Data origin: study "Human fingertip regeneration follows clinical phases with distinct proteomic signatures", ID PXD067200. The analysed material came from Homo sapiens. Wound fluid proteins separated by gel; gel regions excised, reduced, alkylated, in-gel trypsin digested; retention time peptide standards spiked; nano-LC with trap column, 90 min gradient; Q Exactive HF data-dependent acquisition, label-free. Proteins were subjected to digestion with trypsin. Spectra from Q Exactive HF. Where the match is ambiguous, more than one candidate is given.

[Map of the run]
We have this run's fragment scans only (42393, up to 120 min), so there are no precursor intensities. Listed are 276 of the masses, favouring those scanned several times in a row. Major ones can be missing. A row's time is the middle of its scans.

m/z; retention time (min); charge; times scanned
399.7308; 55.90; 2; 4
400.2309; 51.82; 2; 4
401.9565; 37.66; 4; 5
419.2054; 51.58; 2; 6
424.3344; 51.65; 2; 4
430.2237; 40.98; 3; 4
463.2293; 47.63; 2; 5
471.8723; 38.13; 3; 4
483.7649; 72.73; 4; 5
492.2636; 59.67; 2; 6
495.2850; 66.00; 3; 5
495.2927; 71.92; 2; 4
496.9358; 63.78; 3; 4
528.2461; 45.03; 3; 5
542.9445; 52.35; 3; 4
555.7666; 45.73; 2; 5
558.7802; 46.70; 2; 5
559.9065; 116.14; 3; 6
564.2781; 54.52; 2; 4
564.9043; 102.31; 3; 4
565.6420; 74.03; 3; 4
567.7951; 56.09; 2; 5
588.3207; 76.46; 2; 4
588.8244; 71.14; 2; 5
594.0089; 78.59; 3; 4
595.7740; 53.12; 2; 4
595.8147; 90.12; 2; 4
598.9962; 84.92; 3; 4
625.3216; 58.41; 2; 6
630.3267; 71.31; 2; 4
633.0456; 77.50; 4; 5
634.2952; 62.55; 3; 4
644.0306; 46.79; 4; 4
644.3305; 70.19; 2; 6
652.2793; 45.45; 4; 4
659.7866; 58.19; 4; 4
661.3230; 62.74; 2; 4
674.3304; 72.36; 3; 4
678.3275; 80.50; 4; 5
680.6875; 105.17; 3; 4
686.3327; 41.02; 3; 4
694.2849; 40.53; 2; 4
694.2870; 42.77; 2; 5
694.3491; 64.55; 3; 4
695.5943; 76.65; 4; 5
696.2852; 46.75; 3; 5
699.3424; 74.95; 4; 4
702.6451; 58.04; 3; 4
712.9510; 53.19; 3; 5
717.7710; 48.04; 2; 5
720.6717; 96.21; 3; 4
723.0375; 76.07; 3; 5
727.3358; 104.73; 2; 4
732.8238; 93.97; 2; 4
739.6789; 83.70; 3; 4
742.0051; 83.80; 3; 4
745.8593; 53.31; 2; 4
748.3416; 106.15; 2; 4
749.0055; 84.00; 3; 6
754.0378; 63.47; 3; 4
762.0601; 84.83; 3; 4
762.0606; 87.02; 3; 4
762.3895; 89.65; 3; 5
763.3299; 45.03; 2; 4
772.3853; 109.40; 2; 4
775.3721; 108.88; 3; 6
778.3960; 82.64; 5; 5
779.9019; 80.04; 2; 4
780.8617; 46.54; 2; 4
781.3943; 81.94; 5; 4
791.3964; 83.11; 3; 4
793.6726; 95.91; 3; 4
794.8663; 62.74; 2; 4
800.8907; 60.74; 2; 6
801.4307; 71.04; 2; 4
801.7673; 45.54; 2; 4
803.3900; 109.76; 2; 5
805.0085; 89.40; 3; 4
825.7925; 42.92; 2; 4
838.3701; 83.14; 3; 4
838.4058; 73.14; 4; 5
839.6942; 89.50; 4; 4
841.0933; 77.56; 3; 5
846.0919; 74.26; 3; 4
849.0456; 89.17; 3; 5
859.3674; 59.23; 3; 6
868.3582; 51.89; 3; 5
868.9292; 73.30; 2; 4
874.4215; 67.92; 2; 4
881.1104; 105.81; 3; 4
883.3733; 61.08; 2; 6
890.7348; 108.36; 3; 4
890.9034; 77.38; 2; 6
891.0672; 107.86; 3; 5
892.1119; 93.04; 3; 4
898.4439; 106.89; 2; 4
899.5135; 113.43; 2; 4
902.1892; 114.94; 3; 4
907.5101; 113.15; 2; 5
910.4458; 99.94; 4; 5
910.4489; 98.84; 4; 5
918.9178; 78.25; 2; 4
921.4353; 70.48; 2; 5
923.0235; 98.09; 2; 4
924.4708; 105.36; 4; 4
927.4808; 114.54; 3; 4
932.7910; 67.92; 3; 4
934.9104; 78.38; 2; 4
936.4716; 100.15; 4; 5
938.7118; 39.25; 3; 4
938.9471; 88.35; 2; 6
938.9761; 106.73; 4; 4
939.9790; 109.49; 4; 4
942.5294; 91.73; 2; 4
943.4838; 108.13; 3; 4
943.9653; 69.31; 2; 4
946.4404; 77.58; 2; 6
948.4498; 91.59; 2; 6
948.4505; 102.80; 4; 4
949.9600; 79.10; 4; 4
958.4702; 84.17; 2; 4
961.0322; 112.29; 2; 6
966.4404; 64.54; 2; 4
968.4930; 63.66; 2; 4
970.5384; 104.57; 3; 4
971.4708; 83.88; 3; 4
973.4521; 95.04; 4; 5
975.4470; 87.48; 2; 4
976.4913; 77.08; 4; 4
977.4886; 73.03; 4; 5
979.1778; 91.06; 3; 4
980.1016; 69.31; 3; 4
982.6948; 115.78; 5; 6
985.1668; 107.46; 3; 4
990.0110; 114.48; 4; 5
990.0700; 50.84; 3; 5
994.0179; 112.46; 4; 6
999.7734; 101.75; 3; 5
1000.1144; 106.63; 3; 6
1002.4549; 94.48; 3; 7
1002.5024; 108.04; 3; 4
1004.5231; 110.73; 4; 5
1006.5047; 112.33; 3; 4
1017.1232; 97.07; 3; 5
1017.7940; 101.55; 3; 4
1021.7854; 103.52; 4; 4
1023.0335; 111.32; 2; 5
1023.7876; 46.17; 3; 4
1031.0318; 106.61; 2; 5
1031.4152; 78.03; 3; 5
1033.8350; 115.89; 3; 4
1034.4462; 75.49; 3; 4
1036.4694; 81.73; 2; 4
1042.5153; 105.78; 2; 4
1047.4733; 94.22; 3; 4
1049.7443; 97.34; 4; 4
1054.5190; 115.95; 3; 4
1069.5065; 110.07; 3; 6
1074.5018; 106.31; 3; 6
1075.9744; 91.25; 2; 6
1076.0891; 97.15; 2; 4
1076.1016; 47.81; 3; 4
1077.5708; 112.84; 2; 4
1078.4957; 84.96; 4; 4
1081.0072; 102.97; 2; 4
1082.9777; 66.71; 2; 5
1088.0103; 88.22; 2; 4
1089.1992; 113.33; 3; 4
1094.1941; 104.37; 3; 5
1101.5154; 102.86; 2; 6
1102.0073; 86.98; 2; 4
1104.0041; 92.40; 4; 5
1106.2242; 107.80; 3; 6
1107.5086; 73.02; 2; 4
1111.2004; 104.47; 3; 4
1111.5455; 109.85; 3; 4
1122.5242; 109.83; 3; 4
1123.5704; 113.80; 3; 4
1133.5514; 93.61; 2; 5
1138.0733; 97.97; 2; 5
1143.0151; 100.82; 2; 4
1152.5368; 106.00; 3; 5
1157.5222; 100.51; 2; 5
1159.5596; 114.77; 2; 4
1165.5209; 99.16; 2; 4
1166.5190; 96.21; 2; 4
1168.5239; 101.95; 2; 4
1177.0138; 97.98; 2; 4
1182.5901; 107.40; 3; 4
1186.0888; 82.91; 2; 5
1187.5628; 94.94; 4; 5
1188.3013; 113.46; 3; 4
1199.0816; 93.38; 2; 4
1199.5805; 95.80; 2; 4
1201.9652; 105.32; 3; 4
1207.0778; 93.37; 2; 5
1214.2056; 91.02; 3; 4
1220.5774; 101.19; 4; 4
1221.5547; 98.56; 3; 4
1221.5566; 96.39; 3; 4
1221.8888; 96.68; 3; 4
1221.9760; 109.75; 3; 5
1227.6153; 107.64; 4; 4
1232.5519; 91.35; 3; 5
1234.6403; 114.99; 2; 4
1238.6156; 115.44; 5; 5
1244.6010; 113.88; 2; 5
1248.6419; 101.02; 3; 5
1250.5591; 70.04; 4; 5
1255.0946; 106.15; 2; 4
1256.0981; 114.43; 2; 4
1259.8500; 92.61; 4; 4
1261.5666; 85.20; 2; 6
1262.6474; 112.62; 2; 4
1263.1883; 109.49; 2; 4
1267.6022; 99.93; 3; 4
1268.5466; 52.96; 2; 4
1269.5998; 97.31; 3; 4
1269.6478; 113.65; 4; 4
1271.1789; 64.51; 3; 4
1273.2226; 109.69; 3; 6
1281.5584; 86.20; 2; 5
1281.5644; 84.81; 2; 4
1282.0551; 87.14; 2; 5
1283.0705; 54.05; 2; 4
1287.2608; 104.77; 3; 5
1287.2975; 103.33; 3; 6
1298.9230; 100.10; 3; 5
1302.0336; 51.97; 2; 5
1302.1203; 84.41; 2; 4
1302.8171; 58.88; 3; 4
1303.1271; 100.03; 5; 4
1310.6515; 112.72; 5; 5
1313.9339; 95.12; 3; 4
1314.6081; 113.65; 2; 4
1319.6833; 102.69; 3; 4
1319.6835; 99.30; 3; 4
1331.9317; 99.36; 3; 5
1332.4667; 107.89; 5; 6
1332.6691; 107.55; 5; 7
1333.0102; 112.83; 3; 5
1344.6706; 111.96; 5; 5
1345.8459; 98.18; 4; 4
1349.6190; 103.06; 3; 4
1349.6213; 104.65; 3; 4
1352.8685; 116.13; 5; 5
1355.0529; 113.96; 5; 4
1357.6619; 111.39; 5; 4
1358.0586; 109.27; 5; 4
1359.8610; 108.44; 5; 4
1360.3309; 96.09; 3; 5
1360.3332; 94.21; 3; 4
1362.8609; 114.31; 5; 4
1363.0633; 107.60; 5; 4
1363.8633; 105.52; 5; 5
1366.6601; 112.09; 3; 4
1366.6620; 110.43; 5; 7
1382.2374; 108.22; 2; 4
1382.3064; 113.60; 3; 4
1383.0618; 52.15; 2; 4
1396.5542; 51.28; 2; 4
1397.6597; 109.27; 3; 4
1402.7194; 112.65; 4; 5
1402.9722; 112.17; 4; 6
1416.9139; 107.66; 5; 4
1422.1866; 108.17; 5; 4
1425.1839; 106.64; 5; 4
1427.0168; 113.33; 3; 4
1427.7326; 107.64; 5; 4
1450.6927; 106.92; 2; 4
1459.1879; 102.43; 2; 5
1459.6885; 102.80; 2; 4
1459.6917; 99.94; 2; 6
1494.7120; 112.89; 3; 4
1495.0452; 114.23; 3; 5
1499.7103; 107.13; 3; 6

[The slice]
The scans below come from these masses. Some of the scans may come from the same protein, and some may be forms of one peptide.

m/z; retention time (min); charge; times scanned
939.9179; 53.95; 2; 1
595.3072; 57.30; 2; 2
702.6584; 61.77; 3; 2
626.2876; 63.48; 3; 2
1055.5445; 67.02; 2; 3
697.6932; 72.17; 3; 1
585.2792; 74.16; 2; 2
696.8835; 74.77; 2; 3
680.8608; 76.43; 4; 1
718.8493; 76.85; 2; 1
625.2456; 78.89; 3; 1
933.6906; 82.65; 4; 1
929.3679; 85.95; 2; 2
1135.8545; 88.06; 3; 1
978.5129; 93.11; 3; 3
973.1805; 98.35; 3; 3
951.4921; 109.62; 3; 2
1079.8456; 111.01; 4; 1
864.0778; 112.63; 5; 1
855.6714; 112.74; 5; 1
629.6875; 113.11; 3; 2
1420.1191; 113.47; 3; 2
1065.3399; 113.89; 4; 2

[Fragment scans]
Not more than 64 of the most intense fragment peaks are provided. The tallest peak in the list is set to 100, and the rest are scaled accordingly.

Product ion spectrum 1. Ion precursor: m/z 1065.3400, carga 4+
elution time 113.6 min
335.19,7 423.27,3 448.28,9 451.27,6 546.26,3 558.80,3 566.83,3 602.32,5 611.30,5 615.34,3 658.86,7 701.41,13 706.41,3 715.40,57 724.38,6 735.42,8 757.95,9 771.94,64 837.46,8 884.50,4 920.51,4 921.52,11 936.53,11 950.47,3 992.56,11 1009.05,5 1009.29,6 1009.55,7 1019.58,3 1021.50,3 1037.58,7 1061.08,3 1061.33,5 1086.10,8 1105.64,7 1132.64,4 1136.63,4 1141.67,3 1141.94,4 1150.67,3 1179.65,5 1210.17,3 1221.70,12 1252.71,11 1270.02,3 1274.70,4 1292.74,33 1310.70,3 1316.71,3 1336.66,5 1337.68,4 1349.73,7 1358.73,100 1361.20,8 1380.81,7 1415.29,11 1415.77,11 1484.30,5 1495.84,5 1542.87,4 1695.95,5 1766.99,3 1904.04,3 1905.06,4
Ranked matches: {"LLSHC[+57.0215]LLVTLAAHLPAEFTPAVHASLDKFLASVSTVLTSK": "near certain, 99%"}
Peaks accounted for:
335.19	y3
423.27	a4
448.28	y4
451.27	b4
546.26	internal-PAEFT
566.83	b10-H2O++
611.30	b5
715.40	b13++
724.38	b6
735.42	y7
771.94	b14++
837.46	b7
920.51	b17++
921.52	y9
936.53	b8
992.56	y10
1019.58	b9-H2O
1037.58	b9
1061.08	precursor-NH3++++
1061.33	precursor-NH3++++ isotope
1086.10	y21++
1105.64	y11
1132.64	b10-H2O
1136.63	y22++
1150.67	b10
1210.17	y23++
1221.70	b11
1252.71	y12
1270.02	y36+++
1292.74	b12
1316.71	b25-H2O++
1349.73	y26-H2O++
1358.73	y26++
1380.81	y13
1495.84	y14
1542.87	b14
1695.95	y16
1766.99	y17
1904.04	y18

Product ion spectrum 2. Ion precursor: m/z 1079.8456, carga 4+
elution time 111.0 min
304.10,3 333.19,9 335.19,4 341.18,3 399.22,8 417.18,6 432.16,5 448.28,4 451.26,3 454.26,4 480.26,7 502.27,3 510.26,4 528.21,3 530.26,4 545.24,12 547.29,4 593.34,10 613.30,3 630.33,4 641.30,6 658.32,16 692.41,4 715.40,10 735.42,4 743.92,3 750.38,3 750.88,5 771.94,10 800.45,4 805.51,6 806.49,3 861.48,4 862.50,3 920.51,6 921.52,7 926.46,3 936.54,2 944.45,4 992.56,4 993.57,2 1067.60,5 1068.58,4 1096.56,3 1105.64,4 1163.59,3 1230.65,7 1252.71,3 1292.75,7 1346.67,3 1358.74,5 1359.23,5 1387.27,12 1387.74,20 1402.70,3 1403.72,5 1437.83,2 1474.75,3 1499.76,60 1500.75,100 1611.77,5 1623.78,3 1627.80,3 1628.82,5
Ranked matches: {"LLSHC[+57.0215]LLVTLAAHLPAEFTPAVHASLDK[+58.0055]FLASVSTVLTSK": "long shot, 35%"}
Peaks accounted for:
335.19	y3
448.28	y4
451.26	b4
715.40	b13++
735.42	y7
771.94	b14++
920.51	b17++
921.52	y9
936.54	b8
992.56	y10
1105.64	y11
1230.65	y23-NH3++
1252.71	y12
1292.75	b12
1387.74	y26++

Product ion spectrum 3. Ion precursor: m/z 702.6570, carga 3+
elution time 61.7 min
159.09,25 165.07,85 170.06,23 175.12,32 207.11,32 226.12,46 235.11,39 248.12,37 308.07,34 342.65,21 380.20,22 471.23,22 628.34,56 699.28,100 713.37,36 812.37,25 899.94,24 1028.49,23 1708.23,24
Ranked matches: {"SFVHLEPMSHELPC[+57.0215]GHTQ": "very likely, 90%"}
Peaks accounted for:
207.11	a2
235.11	b2
248.12	y2
471.23	b4
699.28	y6
713.37	b6
812.37	y7
1028.49	b9

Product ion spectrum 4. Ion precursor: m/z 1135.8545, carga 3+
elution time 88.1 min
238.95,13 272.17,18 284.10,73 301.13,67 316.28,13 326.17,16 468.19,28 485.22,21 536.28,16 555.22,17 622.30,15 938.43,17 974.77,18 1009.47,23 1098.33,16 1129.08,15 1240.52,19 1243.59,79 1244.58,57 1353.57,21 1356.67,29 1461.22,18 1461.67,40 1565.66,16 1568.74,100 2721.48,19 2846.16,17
Ranked matches: {"WNPSPPAC[+57.0215]EPNSC[+57.0215]INLPDIPHASWETYPR": "very likely, 90%"}
Peaks accounted for:
272.17	y2
284.10	b2-NH3
301.13	b2
326.17	internal-LPD
468.19	b4-NH3
485.22	b4
536.28	y4
622.30	y10++
938.43	y7
1009.47	y8
1243.59	y10
1356.67	y11
1568.74	y13

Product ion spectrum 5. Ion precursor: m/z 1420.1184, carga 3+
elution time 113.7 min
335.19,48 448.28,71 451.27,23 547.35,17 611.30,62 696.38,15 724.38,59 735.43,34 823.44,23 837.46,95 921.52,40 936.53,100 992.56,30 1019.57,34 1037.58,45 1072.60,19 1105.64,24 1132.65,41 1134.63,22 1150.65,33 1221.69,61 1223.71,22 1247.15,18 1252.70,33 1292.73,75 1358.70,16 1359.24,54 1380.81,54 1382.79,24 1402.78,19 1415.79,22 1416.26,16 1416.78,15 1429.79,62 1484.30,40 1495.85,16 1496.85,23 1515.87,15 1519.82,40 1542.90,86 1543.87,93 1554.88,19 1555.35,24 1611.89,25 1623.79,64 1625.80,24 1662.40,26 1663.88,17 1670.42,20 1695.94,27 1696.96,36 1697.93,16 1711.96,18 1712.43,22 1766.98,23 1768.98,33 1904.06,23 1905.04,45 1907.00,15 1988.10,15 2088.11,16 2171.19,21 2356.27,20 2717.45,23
The same neutral mass as scan 1, at another charge and at about the same time. Shared peaks include scan 1's y10, y11, y12, y13, y14, y16, y17 and y18.
Ranked matches: {"LLSHC[+57.0215]LLVTLAAHLPAEFTPAVHASLDKFLASVSTVLTSK": "near certain, 99%"}
Peaks accounted for:
335.19	y3
448.28	y4
451.27	b4
547.35	y5
611.30	b5
696.38	a6
724.38	b6
735.43	y7
837.46	b7
921.52	y9
936.53	b8
992.56	y10
1019.57	b9-H2O
1037.58	b9
1105.64	y11
1132.65	b10-H2O
1150.65	b10
1221.69	b11
1252.70	y12
1292.73	b12
1380.81	y13
1429.79	b13
1495.85	y14
1496.85	y14 isotope
1542.90	b14
1695.94	y16
1696.96	y16 isotope
1766.98	y17
1904.06	y18
2088.11	b19
2171.19	y21

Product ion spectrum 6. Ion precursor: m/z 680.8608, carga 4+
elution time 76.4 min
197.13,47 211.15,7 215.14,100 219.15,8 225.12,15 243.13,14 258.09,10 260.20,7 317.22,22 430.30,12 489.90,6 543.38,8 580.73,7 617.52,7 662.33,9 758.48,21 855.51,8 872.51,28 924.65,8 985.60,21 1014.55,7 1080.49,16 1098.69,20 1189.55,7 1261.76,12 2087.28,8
Ranked matches: {"ELPC[+57.0215]GHTQTVQAHYILNGGTLLGLK": "very likely, 90%"}
Peaks accounted for:
211.15	internal-LP
215.14	a2
225.12	b2-H2O
243.13	b2
258.09	internal-PC[+57.0215]
260.20	y2
317.22	y3
430.30	y4
543.38	y5
758.48	y8
872.51	y9
985.60	y10
1098.69	y11
1261.76	y12

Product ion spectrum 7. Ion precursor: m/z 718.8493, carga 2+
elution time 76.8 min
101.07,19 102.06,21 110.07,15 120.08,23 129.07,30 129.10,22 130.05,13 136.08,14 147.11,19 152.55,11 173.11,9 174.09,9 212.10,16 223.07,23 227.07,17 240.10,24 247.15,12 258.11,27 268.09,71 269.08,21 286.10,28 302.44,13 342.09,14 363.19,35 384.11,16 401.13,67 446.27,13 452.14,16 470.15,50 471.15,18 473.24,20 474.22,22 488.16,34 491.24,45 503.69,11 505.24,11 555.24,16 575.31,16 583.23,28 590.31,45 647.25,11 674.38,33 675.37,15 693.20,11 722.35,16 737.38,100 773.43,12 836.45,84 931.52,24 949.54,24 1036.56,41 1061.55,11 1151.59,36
Ranked matches: {"[+42.0106]-NEDSLVFVQTDK": "likely, 80%"}
Peaks accounted for:
101.07	Q immonium
102.06	E immonium
120.08	F immonium
129.07	a1
129.10	y1-H2O
147.11	y1
258.11	a2
268.09	b2-H2O
269.08	b2-NH3
286.10	b2
363.19	y3
384.11	b3-NH3
401.13	b3
470.15	b4-H2O
473.24	y4-H2O
474.22	y4-NH3
488.16	b4
491.24	y4
583.23	b5-H2O
590.31	y5
737.38	y6
836.45	y7
931.52	y8-H2O
949.54	y8
1036.56	y9
1151.59	y10

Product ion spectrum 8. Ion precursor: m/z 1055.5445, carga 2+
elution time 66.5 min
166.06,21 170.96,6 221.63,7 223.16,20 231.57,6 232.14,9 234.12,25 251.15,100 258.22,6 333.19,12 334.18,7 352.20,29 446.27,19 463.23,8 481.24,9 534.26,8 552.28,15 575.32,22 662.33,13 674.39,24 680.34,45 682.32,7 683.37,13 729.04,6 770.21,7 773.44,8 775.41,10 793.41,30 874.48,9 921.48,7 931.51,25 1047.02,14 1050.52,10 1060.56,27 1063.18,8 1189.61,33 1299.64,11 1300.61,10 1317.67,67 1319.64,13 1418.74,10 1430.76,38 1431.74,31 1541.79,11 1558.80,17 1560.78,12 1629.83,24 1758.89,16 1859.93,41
Ranked matches: {"LHTEAQIQEEGTVVELTGR": "near certain, 99%"}
Peaks accounted for:
223.16	a2
232.14	y2
251.15	b2
333.19	y3
334.18	b3-H2O
352.20	b3
446.27	y4
463.23	b4-H2O
481.24	b4
534.26	b5-H2O
552.28	b5
575.32	y5
662.33	b6-H2O
674.39	y6
680.34	b6
773.44	y7
775.41	b7-H2O
793.41	b7
921.48	b8
931.51	y9
1047.02	precursor-NH3++
1050.52	b9
1060.56	y10
1189.61	y11
1299.64	y12-H2O
1317.67	y12
1319.64	b12-H2O
1430.76	y13
1541.79	y14-NH3
1558.80	y14
1629.83	y15
1758.89	y16
1859.93	y17

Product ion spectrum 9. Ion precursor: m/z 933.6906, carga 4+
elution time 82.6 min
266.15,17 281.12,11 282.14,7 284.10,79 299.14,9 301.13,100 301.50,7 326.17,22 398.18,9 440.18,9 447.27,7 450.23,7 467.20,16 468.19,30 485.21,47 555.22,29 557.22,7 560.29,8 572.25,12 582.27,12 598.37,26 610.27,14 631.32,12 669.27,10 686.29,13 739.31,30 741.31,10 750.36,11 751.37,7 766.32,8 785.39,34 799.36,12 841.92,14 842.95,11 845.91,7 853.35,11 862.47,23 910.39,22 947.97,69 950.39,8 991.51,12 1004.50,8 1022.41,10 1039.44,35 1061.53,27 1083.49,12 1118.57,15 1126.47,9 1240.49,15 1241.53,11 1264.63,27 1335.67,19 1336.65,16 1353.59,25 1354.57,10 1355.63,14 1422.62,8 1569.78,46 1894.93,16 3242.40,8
Compared with scan 4, this peptide measures about 326.19 Da heavier. The peaks in common include scan 4's b2 and b4. Moved by the same mass: scan 4's y2 to 598.37 (y5 here), y4 to 862.47 (y7 here), y7 to 1264.63 (y10 here), y8 to 1335.67 (y11 here), y10 to 1569.78 (y13 here).
Ranked matches: {"WNPSPPAC[+57.0215]EPNSC[+57.0215]INLPDIPHASWETYPRPTK": "near certain, 99%"}
Peaks accounted for:
266.15	internal-PPA
281.12	internal-NPS-H2O
282.14	internal-PSP
284.10	b2-NH3
299.14	internal-NPS
301.13	b2
326.17	internal-LPD
398.18	b3
450.23	internal-PSPPA
467.20	b4-H2O
468.19	b4-NH3
485.21	b4
555.22	internal-PPAC[+57.0215]E
560.29	internal-PDIPH
572.25	internal-PNSC[+57.0215]I
582.27	b5
598.37	y5
610.27	internal-PSPPAC[+57.0215]
631.32	internal-PDIPHA
669.27	internal-PAC[+57.0215]EPN
686.29	internal-PNSC[+57.0215]IN
750.36	b7
785.39	y13++
841.92	y14++
862.47	y7
910.39	b8
947.97	y16++
991.51	y8
1004.50	y17++
1022.41	b9-NH3
1039.44	b9
1061.53	y18++
1264.63	y10
1335.67	y11
1569.78	y13
1894.93	y16

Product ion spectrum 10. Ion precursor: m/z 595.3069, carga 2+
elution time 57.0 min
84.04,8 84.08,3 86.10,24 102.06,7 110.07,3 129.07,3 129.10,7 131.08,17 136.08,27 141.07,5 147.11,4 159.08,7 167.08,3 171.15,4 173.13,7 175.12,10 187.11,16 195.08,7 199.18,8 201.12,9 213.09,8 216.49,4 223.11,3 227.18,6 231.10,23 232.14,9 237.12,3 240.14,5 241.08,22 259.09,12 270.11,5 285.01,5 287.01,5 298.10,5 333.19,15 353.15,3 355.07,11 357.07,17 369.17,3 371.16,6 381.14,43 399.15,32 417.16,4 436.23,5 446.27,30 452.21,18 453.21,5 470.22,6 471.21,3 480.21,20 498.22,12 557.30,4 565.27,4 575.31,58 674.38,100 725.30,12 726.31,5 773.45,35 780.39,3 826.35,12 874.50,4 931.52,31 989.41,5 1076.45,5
Against scan 8, this peptide measures about 920.48 Da lighter. The peaks in common include that scan's y2, y3, y4, y5, y6, y7 and y9.
Ranked matches: {"EEGTVVELTGR": "near certain, 99%"}
Peaks accounted for:
84.04	E-H2O immonium
86.10	L/I immonium
102.06	a1
131.08	internal-GT-CO
141.07	internal-GT-H2O
159.08	internal-GT
173.13	internal-TV-CO
175.12	y1
201.12	internal-TV
231.10	a2
232.14	y2
241.08	b2-H2O
259.09	b2
298.10	b3-H2O
333.19	y3
399.15	b4-H2O
417.16	b4
446.27	y4
498.22	b5-H2O
557.30	y5-H2O
575.31	y5
674.38	y6
773.45	y7
874.50	y8
931.52	y9

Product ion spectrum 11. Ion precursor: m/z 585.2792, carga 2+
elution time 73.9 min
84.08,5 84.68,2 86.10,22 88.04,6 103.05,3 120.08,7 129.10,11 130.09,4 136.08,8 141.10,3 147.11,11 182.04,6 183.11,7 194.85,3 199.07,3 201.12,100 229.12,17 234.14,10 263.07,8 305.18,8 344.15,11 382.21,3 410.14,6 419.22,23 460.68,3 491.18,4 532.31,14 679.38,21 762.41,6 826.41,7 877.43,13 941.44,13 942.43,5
Ranked matches: {"DLDM[+15.9949]FINASK": "near certain, 99%"}
Peaks accounted for:
84.08	K-NH3 immonium
86.10	L/I immonium
88.04	a1
120.08	F immonium
129.10	y1-H2O
130.09	y1-NH3
147.11	y1
201.12	a2
229.12	b2
234.14	y2
263.07	internal-DM[+15.9949]
305.18	y3
344.15	b3
410.14	internal-DM[+15.9949]F
419.22	y4
491.18	b4
532.31	y5
679.38	y6
762.41	y7-CH4SO
826.41	y7
877.43	y8-CH4SO
941.44	y8

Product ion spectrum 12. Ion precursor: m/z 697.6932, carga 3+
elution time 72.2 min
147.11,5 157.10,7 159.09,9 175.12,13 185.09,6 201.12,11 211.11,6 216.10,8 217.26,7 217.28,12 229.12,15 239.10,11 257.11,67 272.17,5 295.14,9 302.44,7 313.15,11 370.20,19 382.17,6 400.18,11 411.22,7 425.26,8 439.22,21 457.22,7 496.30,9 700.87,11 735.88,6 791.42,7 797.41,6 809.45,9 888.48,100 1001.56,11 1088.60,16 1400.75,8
Ranked matches: {"[+42.0106]-VDLSFSPSQSLPASHAHLR": "very likely, 85%"}
Peaks accounted for:
157.10	internal-SP-CO
175.12	y1
185.09	internal-SP
201.12	internal-LS
216.10	internal-SQ
229.12	a2
239.10	b2-H2O
257.11	b2
295.14	internal-PSQ-H2O
313.15	internal-PSQ
370.20	b3
400.18	internal-SPSQ
425.26	y3
439.22	b4-H2O
457.22	b4
496.30	y4
700.87	y13++
735.88	y14-NH3++
791.42	y7
888.48	y8
1001.56	y9
1088.60	y10
1400.75	y13

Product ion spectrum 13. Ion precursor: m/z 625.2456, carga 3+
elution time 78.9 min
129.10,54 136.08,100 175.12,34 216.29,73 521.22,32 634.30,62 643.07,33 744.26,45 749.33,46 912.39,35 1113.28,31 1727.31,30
Ranked matches: {"C[+57.0215]FSSDFM[+15.9949]AYDIAC[+57.0215]DR": "very likely, 90%"}
Peaks accounted for:
136.08	Y immonium
175.12	y1
521.22	y4
634.30	y5
744.26	b6
749.33	y6
912.39	y7

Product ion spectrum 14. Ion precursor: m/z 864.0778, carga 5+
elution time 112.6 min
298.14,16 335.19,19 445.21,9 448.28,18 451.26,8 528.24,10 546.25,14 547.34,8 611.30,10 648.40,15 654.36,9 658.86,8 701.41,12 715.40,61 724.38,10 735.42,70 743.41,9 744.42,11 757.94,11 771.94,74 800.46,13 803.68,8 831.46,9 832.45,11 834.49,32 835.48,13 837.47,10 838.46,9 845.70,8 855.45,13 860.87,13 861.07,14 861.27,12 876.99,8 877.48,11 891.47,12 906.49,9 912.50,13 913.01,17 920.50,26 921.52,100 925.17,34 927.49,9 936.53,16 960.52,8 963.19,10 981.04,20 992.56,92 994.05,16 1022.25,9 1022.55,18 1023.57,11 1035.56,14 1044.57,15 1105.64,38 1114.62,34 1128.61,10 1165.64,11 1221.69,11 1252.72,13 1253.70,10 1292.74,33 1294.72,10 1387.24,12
Relative to scan 5, this peptide measures about 58.02 Da heavier. The peaks in common include scan 5's y3, y4, y5, y7, y9, y10, y11 and y12.
Ranked matches: {"LLSHC[+57.0215]LLVTLAAHLPAEFTPAVHASLDK[+58.0055]FLASVSTVLTSK": "likely, 70%"}
Peaks accounted for:
298.14	internal-PAE
335.19	y3
445.21	internal-PAEF
448.28	y4
451.26	b4
546.25	internal-PAEFT
547.34	y5
611.30	b5
648.40	y6
715.40	b13++
724.38	b6
735.42	y7
771.94	b14++
831.46	b23+++
834.49	y8
837.47	b7
877.48	y16++
913.01	y17++
920.50	b17++
921.52	y9
936.53	b8
963.19	y27+++
992.56	y10
994.05	b18++
1022.55	y19-NH3++
1035.56	b19-H2O++
1044.57	b19++
1105.64	y11
1128.61	b21++
1165.64	y22++
1221.69	b11
1252.72	y12
1292.74	b12

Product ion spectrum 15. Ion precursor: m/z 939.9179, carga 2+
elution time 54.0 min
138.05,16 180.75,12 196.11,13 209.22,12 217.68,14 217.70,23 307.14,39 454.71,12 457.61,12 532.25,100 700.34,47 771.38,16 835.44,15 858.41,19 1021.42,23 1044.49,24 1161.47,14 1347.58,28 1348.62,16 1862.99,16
Ranked matches: {"LSC[+57.0215]SYSHWSAPAPQC[+57.0215]K": "very likely, 90%"}
Peaks accounted for:
307.14	y2
532.25	y4
700.34	y6
771.38	y7
858.41	y8
1021.42	b8
1044.49	y9
1161.47	b10-H2O
1347.58	b12

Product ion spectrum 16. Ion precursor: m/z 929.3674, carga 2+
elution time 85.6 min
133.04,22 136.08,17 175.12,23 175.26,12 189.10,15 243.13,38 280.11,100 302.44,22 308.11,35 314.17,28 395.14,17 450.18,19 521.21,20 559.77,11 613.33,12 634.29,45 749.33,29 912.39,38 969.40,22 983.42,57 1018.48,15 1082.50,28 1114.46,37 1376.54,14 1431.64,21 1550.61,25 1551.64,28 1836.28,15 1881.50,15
Compared with scan 13, this peptide measures about 15.99 Da lighter. The peaks in common include scan 13's y1, y4, y5, y6 and y7.
Ranked matches: {"C[+57.0215]FSSDFMAYDIAC[+57.0215]DR": "near certain, 99%"}
Peaks accounted for:
133.04	a1
136.08	Y immonium
175.12	y1
280.11	a2
308.11	b2
395.14	b3
450.18	y3
521.21	y4
634.29	y5
749.33	y6
912.39	y7
983.42	y8
1114.46	y9
1550.61	y13

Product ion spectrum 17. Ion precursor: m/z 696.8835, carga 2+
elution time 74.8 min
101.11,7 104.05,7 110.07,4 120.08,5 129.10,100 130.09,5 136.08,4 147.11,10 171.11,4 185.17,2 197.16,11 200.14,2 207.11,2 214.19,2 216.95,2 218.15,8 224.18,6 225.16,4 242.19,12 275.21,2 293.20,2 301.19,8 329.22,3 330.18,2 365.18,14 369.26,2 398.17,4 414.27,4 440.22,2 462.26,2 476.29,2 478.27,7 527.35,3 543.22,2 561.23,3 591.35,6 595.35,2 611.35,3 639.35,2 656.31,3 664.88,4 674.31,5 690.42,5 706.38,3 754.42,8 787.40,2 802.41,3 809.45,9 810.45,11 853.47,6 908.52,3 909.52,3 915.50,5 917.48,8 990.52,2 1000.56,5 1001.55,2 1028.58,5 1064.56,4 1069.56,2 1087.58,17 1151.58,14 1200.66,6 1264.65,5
Ranked matches: {"KLSFYYLIM[+15.9949]AK": "near certain, 99%"}
Peaks accounted for:
101.11	a1
104.05	M immonium
120.08	F immonium
129.10	y1-H2O
130.09	y1-NH3
136.08	Y immonium
147.11	y1
200.14	y2-H2O
214.19	a2
218.15	y2
224.18	b2-H2O
225.16	b2-NH3
242.19	b2
301.19	y3-CH4SO
329.22	b3
365.18	y3
398.17	internal-SFY
414.27	y4-CH4SO
440.22	internal-YYL
476.29	b4
478.27	y4
527.35	y5-CH4SO
561.23	internal-SFYY
591.35	y5
611.35	a5
639.35	b5
664.88	precursor-CH4SO++
690.42	y6-CH4SO
754.42	y6
802.41	b6
915.50	b7
917.48	y7
1028.58	b8
1064.56	y8
1087.58	y9-CH4SO
1151.58	y9
1200.66	y10-CH4SO
1264.65	y10
Probably mixed in: LVRPEVDVMC[+57.0215]TAFHDNEETFLKK/4 at m/z 695.35, with y2 275.21, b3 369.26, b5 595.35, b7 809.45, b8 908.52

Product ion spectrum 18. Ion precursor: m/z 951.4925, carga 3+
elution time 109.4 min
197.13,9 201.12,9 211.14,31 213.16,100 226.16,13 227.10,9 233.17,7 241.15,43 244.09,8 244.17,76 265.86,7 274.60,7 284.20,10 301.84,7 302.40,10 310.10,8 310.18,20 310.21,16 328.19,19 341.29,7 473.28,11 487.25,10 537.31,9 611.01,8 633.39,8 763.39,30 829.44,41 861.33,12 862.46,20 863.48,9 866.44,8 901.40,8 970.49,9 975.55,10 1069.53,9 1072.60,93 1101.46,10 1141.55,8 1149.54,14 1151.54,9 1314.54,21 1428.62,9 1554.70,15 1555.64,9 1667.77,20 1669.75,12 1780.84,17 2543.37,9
Ranked matches: {"[+42.0106]-VVSMDENFHPLNELIPLVYIQDPK": "toss-up, 40%"}
Peaks accounted for:
211.14	internal-PL
213.16	a2
226.16	y2-H2O
241.15	b2
244.09	internal-EN
244.17	y2
310.18	b3-H2O
310.21	internal-PLV
328.19	b3
473.28	internal-PLVY
487.25	y4
763.39	y6
862.46	y7
975.55	y8
1072.60	y9
1101.46	b9
1554.70	b13
1667.77	b14
1780.84	b15

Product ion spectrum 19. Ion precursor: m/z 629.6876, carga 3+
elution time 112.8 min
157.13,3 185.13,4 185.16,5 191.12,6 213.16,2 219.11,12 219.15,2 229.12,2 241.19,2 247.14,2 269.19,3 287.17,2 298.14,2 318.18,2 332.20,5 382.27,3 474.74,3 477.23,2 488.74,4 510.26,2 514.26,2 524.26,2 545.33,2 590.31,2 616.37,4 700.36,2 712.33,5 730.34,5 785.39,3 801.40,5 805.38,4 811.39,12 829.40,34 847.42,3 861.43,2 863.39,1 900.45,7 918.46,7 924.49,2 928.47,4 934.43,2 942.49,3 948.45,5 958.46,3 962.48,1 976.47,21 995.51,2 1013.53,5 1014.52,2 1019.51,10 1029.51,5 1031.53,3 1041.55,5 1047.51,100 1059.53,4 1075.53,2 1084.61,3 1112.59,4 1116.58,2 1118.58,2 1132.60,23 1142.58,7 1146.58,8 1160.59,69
Ranked matches: {"[+42.0106]-LLIYAVLPTGDVIGDSAK": "toss-up, 40%"}
Peaks accounted for:
241.19	a2
269.19	b2
287.17	y3-H2O
382.27	b3
477.23	y5
545.33	b4
590.31	y6
616.37	b5
861.43	y9
962.48	y10
1059.53	y11

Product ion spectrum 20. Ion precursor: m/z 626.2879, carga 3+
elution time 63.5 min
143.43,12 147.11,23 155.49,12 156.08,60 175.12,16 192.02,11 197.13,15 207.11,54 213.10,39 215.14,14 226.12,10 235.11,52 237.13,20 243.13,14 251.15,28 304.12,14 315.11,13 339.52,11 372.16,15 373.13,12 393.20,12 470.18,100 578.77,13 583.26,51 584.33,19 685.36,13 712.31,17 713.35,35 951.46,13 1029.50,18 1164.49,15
Relative to scan 3, this peptide measures about 229.11 Da lighter. Recurring here: that scan's b2 and b6. Moved by the same mass: scan 3's y6 to 470.18 (y4 here), y7 to 583.26 (y5 here).
Ranked matches: {"SFVHLEPMSHELPC[+57.0215]GH": "near certain, 99%"}
Peaks accounted for:
156.08	y1
207.11	a2
213.10	y2
215.14	internal-LE-CO
235.11	b2
237.13	internal-VH
243.13	internal-LE
251.15	internal-HL
315.11	internal-PC[+57.0215]G
373.13	y3
470.18	y4
583.26	y5
584.33	b5
712.31	y6
713.35	b6
1164.49	y10

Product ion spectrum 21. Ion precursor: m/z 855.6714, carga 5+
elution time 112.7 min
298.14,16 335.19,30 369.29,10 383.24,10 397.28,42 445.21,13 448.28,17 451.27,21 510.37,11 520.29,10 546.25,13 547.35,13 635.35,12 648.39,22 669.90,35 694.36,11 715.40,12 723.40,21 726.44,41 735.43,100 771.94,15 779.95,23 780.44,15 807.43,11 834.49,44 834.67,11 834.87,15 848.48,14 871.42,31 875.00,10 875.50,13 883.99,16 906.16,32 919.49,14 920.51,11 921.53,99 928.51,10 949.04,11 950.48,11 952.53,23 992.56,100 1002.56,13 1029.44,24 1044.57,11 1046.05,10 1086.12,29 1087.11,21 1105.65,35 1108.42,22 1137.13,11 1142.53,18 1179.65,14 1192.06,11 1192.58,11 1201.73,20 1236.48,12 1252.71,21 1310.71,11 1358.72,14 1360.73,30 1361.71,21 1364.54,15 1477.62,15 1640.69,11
Ranked matches: {"LLSHC[+57.0215]LLVTLAAH[+15.9949]LPAEFTPAVHASLDKFLASVSTVLTSK": "long shot, 20%", "LLSH[+15.9949]C[+57.0215]LLVTLAAHLPAEFTPAVHASLDKFLASVSTVLTSK": "long shot, 5%"}
The fragments leave the site open.
Peaks accounted for (first sequence):
298.14	internal-PAE
335.19	y3
445.21	internal-PAEF
448.28	y4
451.27	b4
546.25	internal-PAEFT
547.35	y5
635.35	y18+++
648.39	y6
723.40	b13++
735.43	y7
779.95	b14++
834.49	y8
848.48	y16++
875.00	y17-H2O++
875.50	y17-H2O++ isotope
883.99	y17++
906.16	y26+++
921.53	y9
928.51	b17++
952.53	y18++
992.56	y10
1105.65	y11
1252.71	y12
1358.72	y26++

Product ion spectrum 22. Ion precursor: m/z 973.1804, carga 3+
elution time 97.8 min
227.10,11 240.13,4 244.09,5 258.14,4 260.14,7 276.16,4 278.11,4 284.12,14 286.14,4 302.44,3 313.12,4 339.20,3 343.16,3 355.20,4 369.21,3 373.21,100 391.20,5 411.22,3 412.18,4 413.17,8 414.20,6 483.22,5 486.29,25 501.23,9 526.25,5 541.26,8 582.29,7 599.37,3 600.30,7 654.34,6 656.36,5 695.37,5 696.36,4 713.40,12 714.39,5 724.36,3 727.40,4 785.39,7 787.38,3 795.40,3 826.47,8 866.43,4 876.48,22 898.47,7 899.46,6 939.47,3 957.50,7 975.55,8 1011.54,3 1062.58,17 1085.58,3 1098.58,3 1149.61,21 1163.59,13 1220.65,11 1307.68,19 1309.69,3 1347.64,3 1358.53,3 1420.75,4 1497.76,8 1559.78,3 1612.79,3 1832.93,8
Ranked matches: {"AVDQSVLLMKPDAELSASSVYNLLPEK": "near certain, 99%"}
Peaks accounted for:
227.10	internal-PE
244.09	internal-DQ
258.14	a3
260.14	internal-MK
276.16	y2
278.11	internal-YN
284.12	internal-PDA
286.14	b3
343.16	internal-VDQ
355.20	y3-H2O
373.21	y3
391.20	internal-YNL
413.17	internal-PDAE
414.20	b4
483.22	b5-H2O
486.29	y4
501.23	b5
526.25	internal-PDAEL
582.29	b6-H2O
599.37	y5
600.30	b6
654.34	y12++
695.37	b7-H2O
696.36	b7-NH3
826.47	b8
876.48	y7
957.50	b9
975.55	y8
1062.58	y9
1149.61	y10
1220.65	y11
1307.68	y12
1420.75	y13
1497.76	b14
1832.93	y17

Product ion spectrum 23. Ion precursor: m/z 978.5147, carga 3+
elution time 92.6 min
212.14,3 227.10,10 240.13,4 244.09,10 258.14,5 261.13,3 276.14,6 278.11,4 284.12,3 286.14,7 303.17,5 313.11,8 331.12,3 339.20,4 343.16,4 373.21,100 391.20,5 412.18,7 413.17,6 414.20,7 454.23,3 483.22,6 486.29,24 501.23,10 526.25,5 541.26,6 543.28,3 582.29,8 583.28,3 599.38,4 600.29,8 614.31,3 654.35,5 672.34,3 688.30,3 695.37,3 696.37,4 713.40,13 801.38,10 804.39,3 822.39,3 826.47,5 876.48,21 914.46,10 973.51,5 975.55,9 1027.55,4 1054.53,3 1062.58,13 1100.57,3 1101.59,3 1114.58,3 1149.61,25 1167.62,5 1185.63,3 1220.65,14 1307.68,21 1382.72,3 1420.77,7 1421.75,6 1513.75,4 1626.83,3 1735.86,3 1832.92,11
Compared with scan 22, the neutral mass is about 16.00 Da heavier. Shared peaks include that scan's y8, y9, y10, y11, y12, y12++, y13 and y17. Shifted by that mass: that scan's b9 to 973.51, b14 to 1513.75.
Ranked matches: {"AVDQSVLLM[+15.9949]KPDAELSASSVYNLLPEK": "near certain, 99%"}
Peaks accounted for:
227.10	internal-PE
244.09	internal-DQ
258.14	a3
261.13	internal-LM[+15.9949]
276.14	internal-M[+15.9949]K
278.11	internal-YN
284.12	internal-PDA
286.14	b3
313.11	internal-DQS-H2O
331.12	internal-DQS
343.16	internal-VDQ
373.21	y3
391.20	internal-YNL
413.17	internal-PDAE
414.20	b4
483.22	b5-H2O
486.29	y4
501.23	b5
526.25	internal-PDAEL
582.29	b6-H2O
599.38	y5
600.29	b6
654.35	y12++
695.37	b7-H2O
826.47	b8
876.48	y7
973.51	b9
975.55	y8
1054.53	y19++
1062.58	y9
1101.59	b10
1149.61	y10
1167.62	y21++
1220.65	y11
1307.68	y12
1420.77	y13
1513.75	b14
1626.83	b15
1735.86	y16
1832.92	y17

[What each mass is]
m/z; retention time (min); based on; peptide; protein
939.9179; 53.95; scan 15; LSC[+57.0215]SYSHWSAPAPQC[+57.0215]K; C4BPA
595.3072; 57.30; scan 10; EEGTVVELTGR; A2M
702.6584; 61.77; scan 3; SFVHLEPMSHELPC[+57.0215]GHTQ; A2M
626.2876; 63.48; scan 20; SFVHLEPMSHELPC[+57.0215]GH; A2M
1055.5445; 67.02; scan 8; LHTEAQIQEEGTVVELTGR; A2M
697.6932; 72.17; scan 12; [+42.0106]-VDLSFSPSQSLPASHAHLR; A2M
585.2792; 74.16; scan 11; DLDM[+15.9949]FINASK; ATRN
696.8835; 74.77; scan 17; KLSFYYLIM[+15.9949]AK; A2M
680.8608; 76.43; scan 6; ELPC[+57.0215]GHTQTVQAHYILNGGTLLGLK; A2M
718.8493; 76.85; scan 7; [+42.0106]-NEDSLVFVQTDK (uncertain); A2M, if the peptide is right
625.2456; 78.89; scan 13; C[+57.0215]FSSDFM[+15.9949]AYDIAC[+57.0215]DR; ATRN
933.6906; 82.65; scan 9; WNPSPPAC[+57.0215]EPNSC[+57.0215]INLPDIPHASWETYPRPTK; C4BPA
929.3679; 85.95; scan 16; C[+57.0215]FSSDFMAYDIAC[+57.0215]DR; ATRN
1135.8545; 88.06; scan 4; WNPSPPAC[+57.0215]EPNSC[+57.0215]INLPDIPHASWETYPR; C4BPA
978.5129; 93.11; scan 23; AVDQSVLLM[+15.9949]KPDAELSASSVYNLLPEK; A2M
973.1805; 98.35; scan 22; AVDQSVLLMKPDAELSASSVYNLLPEK; A2M
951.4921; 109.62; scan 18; [+42.0106]-VVSMDENFHPLNELIPLVYIQDPK (only a guess); A2M, if the peptide is right
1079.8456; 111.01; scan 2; LLSHC[+57.0215]LLVTLAAHLPAEFTPAVHASLDK[+58.0055]FLASVSTVLTSK (only a guess); HBA1 (or a close relative), if the peptide is right
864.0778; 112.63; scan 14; LLSHC[+57.0215]LLVTLAAHLPAEFTPAVHASLDK[+58.0055]FLASVSTVLTSK (uncertain); HBA1 (or a close relative), if the peptide is right
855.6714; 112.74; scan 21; LLSHC[+57.0215]LLVTLAAH[+15.9949]LPAEFTPAVHASLDKFLASVSTVLTSK (only a guess); HBA1 (or a close relative), if the peptide is right
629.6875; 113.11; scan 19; [+42.0106]-LLIYAVLPTGDVIGDSAK (only a guess); A2M, if the peptide is right
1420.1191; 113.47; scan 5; LLSHC[+57.0215]LLVTLAAHLPAEFTPAVHASLDKFLASVSTVLTSK; HBA1 (or a close relative)
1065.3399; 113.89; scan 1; LLSHC[+57.0215]LLVTLAAHLPAEFTPAVHASLDKFLASVSTVLTSK; HBA1 (or a close relative)

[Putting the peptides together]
- Scans 3, 6, 8, 10, 12, 17, 20, 22 and 23: 8 peptides of Alpha-2-macroglobulin (A2M, P01023). These scans cover residues 320-338, 457-502, 568-586 and 599-625 of its 1474 residues. Scans 7, 18 and 19 may belong here too.
- Scans 4, 9 and 15: 3 peptides of C4b-binding protein alpha chain (C4BPA, P04003). These scans cover residues 287-318 and 466-481 of its 597 residues.
- Scans 11, 13 and 16: 2 peptides of Attractin (ATRN, O75882). These scans cover residues 585-599 and 1192-1201 of its 1429 residues.